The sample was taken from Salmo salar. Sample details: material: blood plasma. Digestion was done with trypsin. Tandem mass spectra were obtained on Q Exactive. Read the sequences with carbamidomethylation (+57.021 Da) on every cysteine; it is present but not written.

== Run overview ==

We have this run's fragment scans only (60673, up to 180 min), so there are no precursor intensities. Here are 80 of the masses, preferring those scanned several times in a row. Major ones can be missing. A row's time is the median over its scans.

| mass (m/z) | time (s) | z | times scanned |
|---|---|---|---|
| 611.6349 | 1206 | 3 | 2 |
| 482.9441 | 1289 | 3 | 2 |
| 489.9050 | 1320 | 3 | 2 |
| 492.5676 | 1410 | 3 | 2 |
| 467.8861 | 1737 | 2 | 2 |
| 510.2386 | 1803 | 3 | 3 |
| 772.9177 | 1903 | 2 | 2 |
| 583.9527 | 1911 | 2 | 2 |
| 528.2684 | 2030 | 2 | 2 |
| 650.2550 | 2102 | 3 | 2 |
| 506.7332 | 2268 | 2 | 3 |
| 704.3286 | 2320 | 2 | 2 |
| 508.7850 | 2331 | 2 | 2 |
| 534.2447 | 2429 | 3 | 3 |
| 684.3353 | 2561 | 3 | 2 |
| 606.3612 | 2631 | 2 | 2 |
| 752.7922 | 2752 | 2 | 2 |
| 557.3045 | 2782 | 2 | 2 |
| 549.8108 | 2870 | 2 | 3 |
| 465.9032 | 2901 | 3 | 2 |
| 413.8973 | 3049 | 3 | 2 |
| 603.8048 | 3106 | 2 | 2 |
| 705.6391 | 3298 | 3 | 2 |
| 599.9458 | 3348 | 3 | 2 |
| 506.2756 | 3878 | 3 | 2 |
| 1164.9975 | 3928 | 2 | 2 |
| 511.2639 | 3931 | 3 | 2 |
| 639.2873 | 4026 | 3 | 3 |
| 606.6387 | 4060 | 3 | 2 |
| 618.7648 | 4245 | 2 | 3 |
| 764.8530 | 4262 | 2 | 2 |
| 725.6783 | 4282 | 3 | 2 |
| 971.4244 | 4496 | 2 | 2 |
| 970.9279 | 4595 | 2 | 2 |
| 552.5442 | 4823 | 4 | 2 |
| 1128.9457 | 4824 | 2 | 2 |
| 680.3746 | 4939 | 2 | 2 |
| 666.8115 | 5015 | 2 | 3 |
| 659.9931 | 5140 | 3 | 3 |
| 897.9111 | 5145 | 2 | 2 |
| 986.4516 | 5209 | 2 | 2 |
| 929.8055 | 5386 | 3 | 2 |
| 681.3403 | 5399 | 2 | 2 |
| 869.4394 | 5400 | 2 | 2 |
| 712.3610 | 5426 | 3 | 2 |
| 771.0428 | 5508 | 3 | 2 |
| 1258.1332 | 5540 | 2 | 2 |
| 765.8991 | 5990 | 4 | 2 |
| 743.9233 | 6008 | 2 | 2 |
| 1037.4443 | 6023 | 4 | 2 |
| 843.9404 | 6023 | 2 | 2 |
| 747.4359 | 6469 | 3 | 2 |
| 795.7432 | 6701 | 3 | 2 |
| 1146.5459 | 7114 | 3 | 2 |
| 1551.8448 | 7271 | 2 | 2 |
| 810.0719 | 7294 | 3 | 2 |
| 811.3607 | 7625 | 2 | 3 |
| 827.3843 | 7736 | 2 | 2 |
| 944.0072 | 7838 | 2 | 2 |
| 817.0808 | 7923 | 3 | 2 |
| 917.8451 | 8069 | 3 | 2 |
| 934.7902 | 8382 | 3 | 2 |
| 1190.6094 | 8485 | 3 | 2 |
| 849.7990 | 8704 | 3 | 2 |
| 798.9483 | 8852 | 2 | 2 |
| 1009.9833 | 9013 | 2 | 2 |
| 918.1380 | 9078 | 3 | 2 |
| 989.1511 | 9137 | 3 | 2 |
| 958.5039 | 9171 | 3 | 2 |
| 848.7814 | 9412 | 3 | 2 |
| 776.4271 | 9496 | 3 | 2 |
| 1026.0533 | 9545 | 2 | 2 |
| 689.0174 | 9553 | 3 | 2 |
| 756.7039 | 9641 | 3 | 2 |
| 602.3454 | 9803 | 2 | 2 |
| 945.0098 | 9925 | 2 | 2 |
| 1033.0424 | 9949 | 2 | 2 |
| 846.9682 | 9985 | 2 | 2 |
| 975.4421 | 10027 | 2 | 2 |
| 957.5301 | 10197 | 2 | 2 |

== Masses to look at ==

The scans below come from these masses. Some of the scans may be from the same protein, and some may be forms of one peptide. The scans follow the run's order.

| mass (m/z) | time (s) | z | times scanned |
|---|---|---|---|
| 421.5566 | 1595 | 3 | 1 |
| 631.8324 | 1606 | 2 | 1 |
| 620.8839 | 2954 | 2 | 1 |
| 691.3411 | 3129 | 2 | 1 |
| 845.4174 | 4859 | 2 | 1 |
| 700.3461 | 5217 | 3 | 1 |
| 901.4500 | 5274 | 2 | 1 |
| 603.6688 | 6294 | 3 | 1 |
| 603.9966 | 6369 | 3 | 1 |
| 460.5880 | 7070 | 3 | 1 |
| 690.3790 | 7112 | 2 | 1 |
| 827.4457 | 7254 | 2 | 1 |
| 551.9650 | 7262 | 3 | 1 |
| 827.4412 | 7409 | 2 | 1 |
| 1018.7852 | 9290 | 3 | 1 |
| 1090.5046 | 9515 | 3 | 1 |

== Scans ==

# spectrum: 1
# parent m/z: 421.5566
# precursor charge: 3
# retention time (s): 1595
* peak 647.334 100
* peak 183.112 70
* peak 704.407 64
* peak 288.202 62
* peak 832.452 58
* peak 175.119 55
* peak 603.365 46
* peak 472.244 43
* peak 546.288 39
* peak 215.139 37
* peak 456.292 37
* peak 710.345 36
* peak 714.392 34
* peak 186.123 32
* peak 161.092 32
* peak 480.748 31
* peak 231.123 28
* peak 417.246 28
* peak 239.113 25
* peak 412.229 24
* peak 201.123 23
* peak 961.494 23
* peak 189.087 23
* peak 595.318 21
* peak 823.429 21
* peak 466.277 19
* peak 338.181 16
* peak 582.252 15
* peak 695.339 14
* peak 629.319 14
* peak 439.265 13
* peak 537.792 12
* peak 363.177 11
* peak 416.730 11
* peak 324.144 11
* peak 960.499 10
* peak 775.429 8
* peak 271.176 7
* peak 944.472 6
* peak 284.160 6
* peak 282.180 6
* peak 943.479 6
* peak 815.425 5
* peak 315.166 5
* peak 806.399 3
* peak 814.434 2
Labelled peaks: y1 (175.12) | y2 (288.20) | y3 (417.25) | y4 (546.29) | y5 (647.33) | y6 (775.43) | y7 (832.45) | y7 2+ (416.73) | y8 (961.49) | y9 2+ (537.79) | b2 (189.09) | y2-NH3 (271.18) | y5-H2O (629.32) | y5-H2O 2+ (315.17) | y7-H2O (814.43) | y7-NH3 (815.43) | y8-H2O (943.48) | y8-NH3 (944.47) | y8-H2O 2+ (472.24) | b3-H2O (284.16) | a2 (161.09) | internal-GK (186.12) | internal-TL (215.14)
Proposed peptide: STLEGKTEELR (very strong)

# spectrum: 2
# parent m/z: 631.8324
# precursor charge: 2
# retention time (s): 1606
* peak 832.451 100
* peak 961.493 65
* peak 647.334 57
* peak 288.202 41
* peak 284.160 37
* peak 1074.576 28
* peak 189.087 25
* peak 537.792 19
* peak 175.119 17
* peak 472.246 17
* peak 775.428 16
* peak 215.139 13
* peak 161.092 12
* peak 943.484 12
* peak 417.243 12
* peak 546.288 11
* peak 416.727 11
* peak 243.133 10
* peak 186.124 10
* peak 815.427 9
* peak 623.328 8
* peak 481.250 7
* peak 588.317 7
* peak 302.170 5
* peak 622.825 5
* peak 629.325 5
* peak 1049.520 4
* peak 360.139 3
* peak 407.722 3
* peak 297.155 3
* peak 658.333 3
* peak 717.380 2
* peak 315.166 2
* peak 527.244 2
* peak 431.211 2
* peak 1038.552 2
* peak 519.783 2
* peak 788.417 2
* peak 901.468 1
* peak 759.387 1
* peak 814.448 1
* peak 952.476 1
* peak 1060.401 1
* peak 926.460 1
Same neutral mass as scan 1, in a different charge state and at about the same time. Recurring here: that scan's y3, y4, y5, y6, y7, y7 2+, y8 and y9 2+.
Labelled peaks: y1 (175.12) | y2 (288.20) | y3 (417.24) | y4 (546.29) | y5 (647.33) | y6 (775.43) | y7 (832.45) | y7 2+ (416.73) | y8 (961.49) | y8 2+ (481.25) | y9 (1074.58) | y9 2+ (537.79) | y10 2+ (588.32) | b2 (189.09) | b3 (302.17) | b4 (431.21) | b7 (717.38) | y5-H2O (629.33) | y5-H2O 2+ (315.17) | y7-NH3 (815.43) | y7-H2O 2+ (407.72) | y8-H2O (943.48) | y8-H2O 2+ (472.25) | b3-H2O (284.16) | a2 (161.09) | precursor-H2O 2+ (622.83) | internal-GK (186.12) | internal-TL (215.14) | internal-LE (243.13) | internal-TEE (360.14)
Proposed peptide: STLEGKTEELR (very strong)

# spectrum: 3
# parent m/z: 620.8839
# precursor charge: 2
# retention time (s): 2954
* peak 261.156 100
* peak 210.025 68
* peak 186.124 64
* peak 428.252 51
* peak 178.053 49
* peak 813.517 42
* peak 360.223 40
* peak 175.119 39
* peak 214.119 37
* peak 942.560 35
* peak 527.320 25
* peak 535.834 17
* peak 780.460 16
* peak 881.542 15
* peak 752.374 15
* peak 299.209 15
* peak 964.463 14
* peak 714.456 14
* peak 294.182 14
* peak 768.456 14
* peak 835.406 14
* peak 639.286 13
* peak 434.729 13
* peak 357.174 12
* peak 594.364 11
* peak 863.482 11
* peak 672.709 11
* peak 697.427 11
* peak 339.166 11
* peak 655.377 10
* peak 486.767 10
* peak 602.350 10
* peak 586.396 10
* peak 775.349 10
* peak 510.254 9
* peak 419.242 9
Labelled peaks: y2 (261.16) | y3 (360.22) | y5 (586.40) | y6 (714.46) | y7 (813.52) | y8 (942.56) | y9 2+ (535.83) | b3 (299.21) | b4 (428.25) | b5 (527.32) | b6 (655.38) | b7 (768.46) | b8 (881.54) | y6-NH3 (697.43) | internal-GK (186.12) | internal-VN (214.12) | internal-EVQ-H2O (339.17) | internal-EVQ (357.17)
Proposed peptide: LGKEVQLLVNK (very strong)

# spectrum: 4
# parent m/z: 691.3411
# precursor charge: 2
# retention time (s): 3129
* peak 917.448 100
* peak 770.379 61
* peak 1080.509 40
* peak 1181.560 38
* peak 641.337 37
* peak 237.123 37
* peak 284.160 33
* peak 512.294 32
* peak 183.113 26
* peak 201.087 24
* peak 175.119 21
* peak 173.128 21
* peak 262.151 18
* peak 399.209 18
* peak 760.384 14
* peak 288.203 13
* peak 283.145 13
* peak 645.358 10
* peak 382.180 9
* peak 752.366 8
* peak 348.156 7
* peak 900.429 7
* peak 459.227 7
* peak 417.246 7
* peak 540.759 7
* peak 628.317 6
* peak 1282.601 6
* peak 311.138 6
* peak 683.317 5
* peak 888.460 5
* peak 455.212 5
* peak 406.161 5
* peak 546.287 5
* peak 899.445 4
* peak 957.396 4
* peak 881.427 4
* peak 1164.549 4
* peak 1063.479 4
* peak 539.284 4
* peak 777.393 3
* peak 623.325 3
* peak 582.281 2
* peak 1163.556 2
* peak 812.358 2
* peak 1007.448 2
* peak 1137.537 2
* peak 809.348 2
Labelled peaks: y1 (175.12) | y2 (262.15) | y3 (399.21) | y4 (512.29) | y5 (641.34) | y6 (770.38) | y7 (917.45) | y7 2+ (459.23) | y8 (1080.51) | y8 2+ (540.76) | y9 (1181.56) | y10 (1282.60) | y3-NH3 (382.18) | y5-H2O (623.33) | y6-H2O (752.37) | y7-H2O (899.45) | y7-NH3 (900.43) | y8-NH3 (1063.48) | y9-H2O (1163.56) | y9-H2O 2+ (582.28) | b2-H2O (183.11) | b3-H2O (284.16) | a2 (173.13) | internal-YF-CO (283.15) | internal-YF (311.14) | internal-FEE (406.16)
Proposed peptide: VTTYFEELHSR (very strong)

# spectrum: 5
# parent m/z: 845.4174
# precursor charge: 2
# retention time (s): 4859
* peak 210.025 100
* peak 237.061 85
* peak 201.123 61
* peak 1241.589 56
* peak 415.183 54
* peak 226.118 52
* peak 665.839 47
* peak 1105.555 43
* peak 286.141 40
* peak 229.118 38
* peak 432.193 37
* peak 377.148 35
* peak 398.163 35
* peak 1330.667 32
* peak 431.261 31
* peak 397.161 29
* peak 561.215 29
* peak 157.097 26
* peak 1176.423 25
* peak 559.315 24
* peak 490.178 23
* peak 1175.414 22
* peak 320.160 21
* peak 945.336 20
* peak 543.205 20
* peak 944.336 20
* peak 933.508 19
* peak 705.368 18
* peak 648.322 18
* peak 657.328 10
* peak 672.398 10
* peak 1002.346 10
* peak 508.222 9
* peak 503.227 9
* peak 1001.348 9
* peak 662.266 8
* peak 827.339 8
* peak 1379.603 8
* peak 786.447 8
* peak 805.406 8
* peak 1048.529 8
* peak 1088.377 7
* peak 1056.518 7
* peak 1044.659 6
Labelled peaks: y5 (431.26) | y6 (559.32) | y7 (672.40) | y8 (786.45) | y9 (933.51) | y10 (1048.53) | y11 (1105.56) | y13 (1330.67) | y13 2+ (665.84) | b2 (229.12) | y13-NH3 2+ (657.33) | a2 (201.12) | internal-PQGD (398.16)
Proposed peptide: EVMPQGDFNLQGVAGK (very strong)

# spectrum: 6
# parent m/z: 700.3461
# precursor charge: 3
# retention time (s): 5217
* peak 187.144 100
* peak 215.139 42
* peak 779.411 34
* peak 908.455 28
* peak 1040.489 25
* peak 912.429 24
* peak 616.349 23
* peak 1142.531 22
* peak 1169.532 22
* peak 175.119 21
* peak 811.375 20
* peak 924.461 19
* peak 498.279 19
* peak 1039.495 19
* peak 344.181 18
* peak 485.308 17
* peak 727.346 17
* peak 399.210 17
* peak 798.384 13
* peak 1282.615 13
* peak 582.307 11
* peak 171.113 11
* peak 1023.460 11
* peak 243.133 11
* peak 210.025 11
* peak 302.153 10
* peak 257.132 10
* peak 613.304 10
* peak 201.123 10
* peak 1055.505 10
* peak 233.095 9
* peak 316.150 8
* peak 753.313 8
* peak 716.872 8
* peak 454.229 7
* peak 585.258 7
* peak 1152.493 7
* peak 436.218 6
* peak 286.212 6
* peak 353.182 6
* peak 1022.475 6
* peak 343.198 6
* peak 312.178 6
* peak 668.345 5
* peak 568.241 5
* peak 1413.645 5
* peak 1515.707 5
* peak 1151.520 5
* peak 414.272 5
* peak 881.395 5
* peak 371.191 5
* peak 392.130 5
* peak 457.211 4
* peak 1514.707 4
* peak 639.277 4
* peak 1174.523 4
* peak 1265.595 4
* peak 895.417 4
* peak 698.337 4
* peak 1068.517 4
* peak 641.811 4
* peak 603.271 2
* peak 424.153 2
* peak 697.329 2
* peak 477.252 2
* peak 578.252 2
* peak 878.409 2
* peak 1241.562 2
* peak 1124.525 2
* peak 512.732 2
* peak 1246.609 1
Labelled peaks: y1 (175.12) | y2 (312.18) | y3 (399.21) | y4 (498.28) | y5 (613.30) | y6 (727.35) | y7 (798.38) | y8 (912.43) | y9 (1040.49) | y10 (1169.53) | y11 (1282.62) | y11 2+ (641.81) | y12 (1413.65) | y13 (1514.71) | b2 (215.14) | b3 (344.18) | y9-H2O (1022.48) | y9-NH3 (1023.46) | y10-H2O (1151.52) | y10-NH3 (1152.49) | y11-NH3 (1265.60) | a2 (187.14) | internal-TM (233.10) | internal-LE (243.13) | internal-LQT (343.20) | internal-ELQ-H2O (353.18) | internal-ELQ (371.19) | y13 iso1 (1515.71)
Proposed peptide: TLELQTMLEQNANDVSHR (very strong)

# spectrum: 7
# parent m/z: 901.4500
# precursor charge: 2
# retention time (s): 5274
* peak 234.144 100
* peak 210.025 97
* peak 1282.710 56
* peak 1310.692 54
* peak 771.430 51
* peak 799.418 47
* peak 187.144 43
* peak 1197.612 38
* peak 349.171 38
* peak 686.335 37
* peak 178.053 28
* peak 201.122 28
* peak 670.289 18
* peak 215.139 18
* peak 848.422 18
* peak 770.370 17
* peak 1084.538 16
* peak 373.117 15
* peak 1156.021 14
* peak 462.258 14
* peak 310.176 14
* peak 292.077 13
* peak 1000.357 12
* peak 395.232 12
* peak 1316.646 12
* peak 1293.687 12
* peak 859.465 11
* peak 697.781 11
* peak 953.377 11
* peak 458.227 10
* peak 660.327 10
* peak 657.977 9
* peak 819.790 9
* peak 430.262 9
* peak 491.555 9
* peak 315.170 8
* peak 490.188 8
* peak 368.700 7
Labelled peaks: y2 (234.14) | y3 (349.17) | y4 (462.26) | y10 (1197.61) | b2 (215.14) | b4 (458.23) | b7 (848.42) | y6-H2O (660.33) | a2 (187.14)
Proposed peptide: TIDQFKDYITDLN(+0.98)SK (very strong)

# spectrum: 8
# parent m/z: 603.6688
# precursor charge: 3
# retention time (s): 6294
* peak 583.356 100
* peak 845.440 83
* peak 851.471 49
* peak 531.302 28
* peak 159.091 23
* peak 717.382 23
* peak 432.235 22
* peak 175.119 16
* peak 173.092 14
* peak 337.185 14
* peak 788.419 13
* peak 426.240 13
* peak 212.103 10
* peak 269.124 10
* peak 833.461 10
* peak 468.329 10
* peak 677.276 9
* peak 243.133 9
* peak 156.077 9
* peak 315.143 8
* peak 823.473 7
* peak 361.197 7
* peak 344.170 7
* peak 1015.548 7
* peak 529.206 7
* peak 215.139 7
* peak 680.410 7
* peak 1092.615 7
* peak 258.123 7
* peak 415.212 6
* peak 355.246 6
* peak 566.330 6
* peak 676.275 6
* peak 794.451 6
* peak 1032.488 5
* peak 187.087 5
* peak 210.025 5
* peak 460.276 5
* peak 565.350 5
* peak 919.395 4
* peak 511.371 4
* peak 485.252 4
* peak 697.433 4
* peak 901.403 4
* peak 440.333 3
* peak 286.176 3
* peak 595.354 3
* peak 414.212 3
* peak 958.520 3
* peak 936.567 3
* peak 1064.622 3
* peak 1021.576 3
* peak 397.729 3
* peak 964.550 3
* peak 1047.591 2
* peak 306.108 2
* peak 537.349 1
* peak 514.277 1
Labelled peaks: y1 (175.12) | y2 (361.20) | y3 (432.24) | y4 (531.30) | y5 (717.38) | y6 (788.42) | y7 (845.44) | y8 (958.52) | y9 (1015.55) | b3 (355.25) | b4 (468.33) | b5 (583.36) | b6 (680.41) | b7 (794.45) | b7 2+ (397.73) | b8 (851.47) | b8 2+ (426.24) | b9 (964.55) | b10 (1021.58) | b11 (1092.62) | y2-NH3 (344.17) | y3-NH3 (415.21) | y4-NH3 (514.28) | b5-H2O (565.35) | b5-NH3 (566.33) | b8-H2O (833.46) | a4 (440.33) | a8 (823.47) | a9 (936.57) | a11 (1064.62) | internal-PN (212.10) | internal-AW (258.12) | internal-PNG (269.12) | internal-GAW (315.14) | internal-GAWV (414.21) | imm. W (159.09)
Proposed peptide: RVVLDPNGIGAWVAWR (very strong)

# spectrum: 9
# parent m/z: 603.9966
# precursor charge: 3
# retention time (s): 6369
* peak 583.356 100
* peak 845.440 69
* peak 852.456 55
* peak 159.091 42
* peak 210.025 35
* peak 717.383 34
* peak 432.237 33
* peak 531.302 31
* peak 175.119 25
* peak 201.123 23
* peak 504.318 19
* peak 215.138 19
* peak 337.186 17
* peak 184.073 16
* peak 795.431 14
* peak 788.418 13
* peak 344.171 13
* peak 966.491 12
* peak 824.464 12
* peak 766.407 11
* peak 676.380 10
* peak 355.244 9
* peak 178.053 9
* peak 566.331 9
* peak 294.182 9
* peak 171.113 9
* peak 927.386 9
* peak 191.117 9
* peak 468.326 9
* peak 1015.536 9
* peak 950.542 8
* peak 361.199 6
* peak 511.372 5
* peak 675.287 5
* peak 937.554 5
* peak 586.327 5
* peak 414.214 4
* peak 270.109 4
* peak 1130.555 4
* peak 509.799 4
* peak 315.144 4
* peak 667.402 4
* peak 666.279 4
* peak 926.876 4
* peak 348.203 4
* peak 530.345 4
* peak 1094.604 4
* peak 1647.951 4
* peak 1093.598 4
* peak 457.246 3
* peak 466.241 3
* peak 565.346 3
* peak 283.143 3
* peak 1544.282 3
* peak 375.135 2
Against scan 8, the neutral mass is about 0.98 Da heavier. Recurring here: that scan's y1, y2, y3, y4, y5, y6, y7 and y9. Shifted by that mass: scan 8's b7 to 795.43, b8 to 852.46, b11 to 1093.60.
Labelled peaks: y1 (175.12) | y2 (361.20) | y3 (432.24) | y4 (531.30) | y5 (717.38) | y6 (788.42) | y7 (845.44) | y9 (1015.54) | b3 (355.24) | b4 (468.33) | b5 (583.36) | b7 (795.43) | b8 (852.46) | b11 (1093.60) | y2-NH3 (344.17) | b5-H2O (565.35) | b5-NH3 (566.33) | a8 (824.46) | internal-GI (171.11) | internal-PN(+0.98)G (270.11) | internal-GAW (315.14) | internal-GAWV (414.21) | imm. W (159.09) | b11 iso1 (1094.60)
Proposed peptide: RVVLDPN(+0.98)GIGAWVAWR (very strong)

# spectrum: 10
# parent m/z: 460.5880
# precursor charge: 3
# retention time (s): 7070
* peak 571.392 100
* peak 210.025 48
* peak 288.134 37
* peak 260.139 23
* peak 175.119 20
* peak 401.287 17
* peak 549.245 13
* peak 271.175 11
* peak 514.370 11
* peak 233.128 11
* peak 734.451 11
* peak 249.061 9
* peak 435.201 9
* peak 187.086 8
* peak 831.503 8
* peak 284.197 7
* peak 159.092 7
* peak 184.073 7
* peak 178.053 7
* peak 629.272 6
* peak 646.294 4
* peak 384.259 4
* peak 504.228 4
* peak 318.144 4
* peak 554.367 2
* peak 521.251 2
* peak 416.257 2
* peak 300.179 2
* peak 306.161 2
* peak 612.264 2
Labelled peaks: y1 (175.12) | y3 (401.29) | y4 (514.37) | y5 (571.39) | y6 (734.45) | y7 (831.50) | y7 2+ (416.26) | b2 (288.13) | b3 (435.20) | b4 (549.25) | b5 (646.29) | y2-NH3 (271.18) | y3-NH3 (384.26) | y5-NH3 (554.37) | b5-NH3 (629.27) | a2 (260.14) | a4 (521.25) | internal-GLI (284.20) | internal-PYG (318.14) | imm. W (159.09)
Proposed peptide: TWFNPYGLIIR (very strong)

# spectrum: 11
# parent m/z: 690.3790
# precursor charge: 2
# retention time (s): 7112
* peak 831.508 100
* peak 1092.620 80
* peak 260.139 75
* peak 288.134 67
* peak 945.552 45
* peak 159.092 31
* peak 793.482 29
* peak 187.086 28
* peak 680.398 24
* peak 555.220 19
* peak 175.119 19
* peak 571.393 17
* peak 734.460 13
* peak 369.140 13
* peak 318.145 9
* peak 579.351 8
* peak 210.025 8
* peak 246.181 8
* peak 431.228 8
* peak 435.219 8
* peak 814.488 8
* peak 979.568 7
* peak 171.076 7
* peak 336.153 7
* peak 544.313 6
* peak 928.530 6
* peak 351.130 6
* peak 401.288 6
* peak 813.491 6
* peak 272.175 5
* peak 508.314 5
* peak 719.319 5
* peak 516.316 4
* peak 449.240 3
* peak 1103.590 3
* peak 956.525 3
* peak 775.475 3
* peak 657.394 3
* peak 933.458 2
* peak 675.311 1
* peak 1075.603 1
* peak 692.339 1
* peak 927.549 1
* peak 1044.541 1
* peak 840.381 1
Same neutral mass as scan 10, in a different charge state. The peaks in common include scan 10's b2, y1, y3, y5, y6 and y7.
Labelled peaks: y1 (175.12) | y3 (401.29) | y5 (571.39) | y6 (734.46) | y7 (831.51) | y8 (945.55) | y9 (1092.62) | b2 (288.13) | y7-NH3 (814.49) | y8-NH3 (928.53) | y9-NH3 (1075.60) | a2 (260.14) | internal-PYG (318.15) | internal-PYGL (431.23) | internal-PYGLI (544.31) | internal-PYGLII (657.39) | imm. W (159.09)
Proposed peptide: TWFNPYGLIIR (very strong)

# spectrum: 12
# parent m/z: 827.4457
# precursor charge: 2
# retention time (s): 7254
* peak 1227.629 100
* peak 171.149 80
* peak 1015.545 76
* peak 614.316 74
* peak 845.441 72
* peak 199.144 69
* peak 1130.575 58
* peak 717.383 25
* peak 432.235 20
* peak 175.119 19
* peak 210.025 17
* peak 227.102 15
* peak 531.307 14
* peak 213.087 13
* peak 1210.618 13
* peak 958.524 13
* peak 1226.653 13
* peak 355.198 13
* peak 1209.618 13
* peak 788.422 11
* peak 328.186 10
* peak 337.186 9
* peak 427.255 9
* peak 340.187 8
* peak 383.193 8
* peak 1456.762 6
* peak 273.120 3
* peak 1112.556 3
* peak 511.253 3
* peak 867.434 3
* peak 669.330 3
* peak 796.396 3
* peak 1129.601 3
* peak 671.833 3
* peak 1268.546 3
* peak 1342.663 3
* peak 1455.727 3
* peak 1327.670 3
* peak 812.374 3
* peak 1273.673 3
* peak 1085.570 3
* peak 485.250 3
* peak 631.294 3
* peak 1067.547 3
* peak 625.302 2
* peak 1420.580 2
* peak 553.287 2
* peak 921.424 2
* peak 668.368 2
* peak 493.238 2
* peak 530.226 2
Compared with scan 9, this peptide measures about 156.09 Da lighter. Shared peaks include scan 9's y1, y3, y4, y5, y6, y7 and y9. Moved by the same mass: that scan's b5 to 427.26 (b4 here).
Labelled peaks: y1 (175.12) | y3 (432.24) | y4 (531.31) | y5 (717.38) | y6 (788.42) | y7 (845.44) | y8 (958.52) | y9 (1015.55) | y10 (1130.58) | y11 (1227.63) | y11 2+ (614.32) | y12 (1342.66) | y12 2+ (671.83) | y13 (1455.73) | b2 (199.14) | b4 (427.26) | a2 (171.15) | internal-DP (213.09) | internal-VLD (328.19) | internal-PN(+0.98)GI (383.19) | internal-PN(+0.98)GIGA (511.25)
Proposed peptide: VVLDPN(+0.98)GIGAWVAWR (very strong)

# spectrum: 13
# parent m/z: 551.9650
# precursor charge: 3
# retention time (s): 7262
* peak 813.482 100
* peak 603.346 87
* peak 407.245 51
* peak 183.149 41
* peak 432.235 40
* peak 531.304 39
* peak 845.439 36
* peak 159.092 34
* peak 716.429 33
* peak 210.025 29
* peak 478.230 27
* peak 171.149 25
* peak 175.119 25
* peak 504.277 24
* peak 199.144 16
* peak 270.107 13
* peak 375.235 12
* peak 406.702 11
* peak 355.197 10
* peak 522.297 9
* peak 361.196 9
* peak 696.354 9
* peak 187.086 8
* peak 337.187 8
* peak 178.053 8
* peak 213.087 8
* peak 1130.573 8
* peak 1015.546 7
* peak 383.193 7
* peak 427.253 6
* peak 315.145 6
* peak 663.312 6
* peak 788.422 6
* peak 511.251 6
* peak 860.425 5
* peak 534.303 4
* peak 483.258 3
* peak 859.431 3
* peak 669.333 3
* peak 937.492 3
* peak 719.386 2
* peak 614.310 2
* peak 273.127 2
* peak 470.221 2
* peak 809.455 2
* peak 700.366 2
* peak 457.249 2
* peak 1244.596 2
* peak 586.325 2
Same neutral mass as scan 12, in a different charge state and at about the same time. Recurring here: that scan's y1, y3, y4, y6, y7, y9, y10 and y11 2+.
Labelled peaks: y1 (175.12) | y2 (361.20) | y3 (432.24) | y4 (531.30) | y6 (788.42) | y7 (845.44) | y9 (1015.55) | y10 (1130.57) | y11 2+ (614.31) | b2 (199.14) | b4 (427.25) | b7 (696.35) | b10 (937.49) | y12-NH3 2+ (663.31) | a2 (171.15) | internal-PN(+0.98)G (270.11) | internal-GAW (315.15) | internal-PN(+0.98)GI (383.19) | internal-PN(+0.98)GIGA (511.25) | imm. W (159.09)
Proposed peptide: VVLDPN(+0.98)GIGAWVAWR (very strong)

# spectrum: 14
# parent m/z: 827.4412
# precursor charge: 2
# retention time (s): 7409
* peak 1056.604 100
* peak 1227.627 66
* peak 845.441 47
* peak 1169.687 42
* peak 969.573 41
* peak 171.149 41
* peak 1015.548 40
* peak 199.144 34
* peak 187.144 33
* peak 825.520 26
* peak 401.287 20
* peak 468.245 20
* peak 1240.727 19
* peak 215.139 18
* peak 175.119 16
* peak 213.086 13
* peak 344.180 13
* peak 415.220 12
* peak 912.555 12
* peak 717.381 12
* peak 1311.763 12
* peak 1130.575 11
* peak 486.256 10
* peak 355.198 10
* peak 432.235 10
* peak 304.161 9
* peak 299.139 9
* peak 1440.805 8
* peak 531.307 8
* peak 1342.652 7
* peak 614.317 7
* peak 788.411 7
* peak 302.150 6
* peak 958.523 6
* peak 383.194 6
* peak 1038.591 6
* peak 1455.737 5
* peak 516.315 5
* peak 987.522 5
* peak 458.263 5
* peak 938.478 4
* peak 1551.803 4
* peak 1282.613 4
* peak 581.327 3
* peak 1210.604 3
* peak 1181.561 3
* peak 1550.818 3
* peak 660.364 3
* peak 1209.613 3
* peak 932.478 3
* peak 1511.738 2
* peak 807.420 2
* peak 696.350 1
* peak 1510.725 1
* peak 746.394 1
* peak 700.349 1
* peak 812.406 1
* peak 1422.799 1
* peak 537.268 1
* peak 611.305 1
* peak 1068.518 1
The same neutral mass as scan 13, at another charge, but 2 min later. The peaks in common include that scan's b7, y1, y3, y4, y7, y9, y10 and y11 2+.
Labelled peaks: y1 (175.12) | y3 (432.24) | y4 (531.31) | y5 (717.38) | y7 (845.44) | y8 (958.52) | y9 (1015.55) | y10 (1130.58) | y11 (1227.63) | y11 2+ (614.32) | y12 (1342.65) | y13 (1455.74) | b2 (199.14) | b7 (696.35) | y11-NH3 (1210.60) | a2 (171.15) | internal-PN(+0.98)GI (383.19)
Proposed peptide: VVLDPN(+0.98)GIGAWVAWR (very strong)

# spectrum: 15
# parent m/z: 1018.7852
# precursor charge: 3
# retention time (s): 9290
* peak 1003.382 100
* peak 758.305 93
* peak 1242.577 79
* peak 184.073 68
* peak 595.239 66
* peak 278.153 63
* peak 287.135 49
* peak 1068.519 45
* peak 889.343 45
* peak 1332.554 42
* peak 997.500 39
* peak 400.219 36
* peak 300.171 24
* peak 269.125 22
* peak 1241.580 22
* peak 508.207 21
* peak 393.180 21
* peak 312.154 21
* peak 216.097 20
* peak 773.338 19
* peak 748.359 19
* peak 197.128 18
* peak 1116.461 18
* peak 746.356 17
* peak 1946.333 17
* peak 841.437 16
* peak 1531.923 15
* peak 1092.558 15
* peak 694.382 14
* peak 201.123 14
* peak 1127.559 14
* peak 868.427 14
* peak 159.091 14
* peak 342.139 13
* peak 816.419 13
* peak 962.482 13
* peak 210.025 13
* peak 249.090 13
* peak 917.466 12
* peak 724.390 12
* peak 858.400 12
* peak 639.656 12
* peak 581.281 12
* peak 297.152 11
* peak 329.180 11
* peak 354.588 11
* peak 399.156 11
Labelled peaks: y2 (278.15) | y3 (393.18) | y4 (508.21) | y5 (595.24) | y6 (758.31) | y7 (889.34) | y8 (1003.38) | y9 (1116.46) | y11 (1332.55) | b3 (287.14) | b4 (400.22) | b3-H2O (269.13) | b11-H2O (1127.56) | internal-LS (201.12) | internal-SQ (216.10) | internal-TM(+15.99) (249.09) | internal-SQL (329.18)
Proposed peptide: ASQLSSELDTLITDTM(+15.99)SELNMYSDDMK (strong)

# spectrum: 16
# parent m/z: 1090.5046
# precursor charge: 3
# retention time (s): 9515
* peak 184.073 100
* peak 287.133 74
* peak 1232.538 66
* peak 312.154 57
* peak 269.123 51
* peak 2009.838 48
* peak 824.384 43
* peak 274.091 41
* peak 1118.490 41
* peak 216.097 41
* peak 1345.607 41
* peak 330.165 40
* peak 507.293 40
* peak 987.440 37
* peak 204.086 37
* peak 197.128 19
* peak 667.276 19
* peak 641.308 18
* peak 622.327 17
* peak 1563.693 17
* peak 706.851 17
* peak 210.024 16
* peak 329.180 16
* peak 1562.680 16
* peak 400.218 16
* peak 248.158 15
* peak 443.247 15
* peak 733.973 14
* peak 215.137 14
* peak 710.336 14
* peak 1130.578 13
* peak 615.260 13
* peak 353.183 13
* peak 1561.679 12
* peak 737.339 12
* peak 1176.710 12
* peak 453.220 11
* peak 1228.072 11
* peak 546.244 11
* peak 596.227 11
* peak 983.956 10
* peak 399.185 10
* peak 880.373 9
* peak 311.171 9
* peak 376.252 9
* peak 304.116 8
Labelled peaks: y2 (248.16) | y3 (376.25) | y4 (507.29) | y5 (622.33) | y6 (737.34) | y7 (824.38) | y8 (987.44) | y9 (1118.49) | y10 (1232.54) | y11 (1345.61) | y13 (1561.68) | y17 (2009.84) | b3 (287.13) | b4 (400.22) | b3-H2O (269.12) | internal-TL-H2O (197.13) | internal-TL (215.14) | internal-SQ (216.10) | internal-SQL-H2O (311.17) | internal-SEL-H2O (312.15) | internal-SQL (329.18) | internal-SEL (330.17) | internal-LDTL (443.25) | y13 iso1 (1562.68) | y13 iso2 (1563.69)
Proposed peptide: ASQLSSELDTLITDTMSELNMYSDDMKTK isolated at M+2 (very strong)

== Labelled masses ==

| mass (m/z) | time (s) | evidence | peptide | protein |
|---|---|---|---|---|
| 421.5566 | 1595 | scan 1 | STLEGKTEELR | apoea |
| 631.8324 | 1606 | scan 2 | STLEGKTEELR | apoea |
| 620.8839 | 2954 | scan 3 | LGKEVQLLVNK | apoea |
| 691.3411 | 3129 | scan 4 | VTTYFEELHSR | apoea |
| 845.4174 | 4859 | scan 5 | EVMPQGDFNLQGVAGK | LIPO |
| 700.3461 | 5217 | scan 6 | TLELQTMLEQNANDVSHR | apoea |
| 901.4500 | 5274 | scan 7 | TIDQFKDYITDLN(+0.98)SK | apoea |
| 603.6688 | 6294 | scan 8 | RVVLDPNGIGAWVAWR | LYSC2 |
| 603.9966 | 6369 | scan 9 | RVVLDPN(+0.98)GIGAWVAWR | LYSC2 |
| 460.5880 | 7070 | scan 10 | TWFNPYGLIIR | apoea |
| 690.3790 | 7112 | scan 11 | TWFNPYGLIIR | apoea |
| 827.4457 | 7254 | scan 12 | VVLDPN(+0.98)GIGAWVAWR | LYSC2 |
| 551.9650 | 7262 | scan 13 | VVLDPN(+0.98)GIGAWVAWR | LYSC2 |
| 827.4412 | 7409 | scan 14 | VVLDPN(+0.98)GIGAWVAWR | LYSC2 |
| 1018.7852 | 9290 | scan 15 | ASQLSSELDTLITDTM(+15.99)SELNMYSDDMK | apoea |
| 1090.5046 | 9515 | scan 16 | ASQLSSELDTLITDTMSELNMYSDDMKTK isolated at M+2 | apoea |

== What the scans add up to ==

- Scans 1, 2, 3, 4, 6, 7, 10, 11, 15 and 16: 8 peptides of Apolipoprotein Ea (apoea, A0A1S3M355). These scans cover residues 34-48, 58-86, 98-108, 124-141, 164-174 and 239-260 of its 270 residues.
- Scans 8, 9, 12, 13 and 14: 2 peptides of lysozyme (LYSC2, B5XA65). These scans cover residues 112-127 of its 144 residues.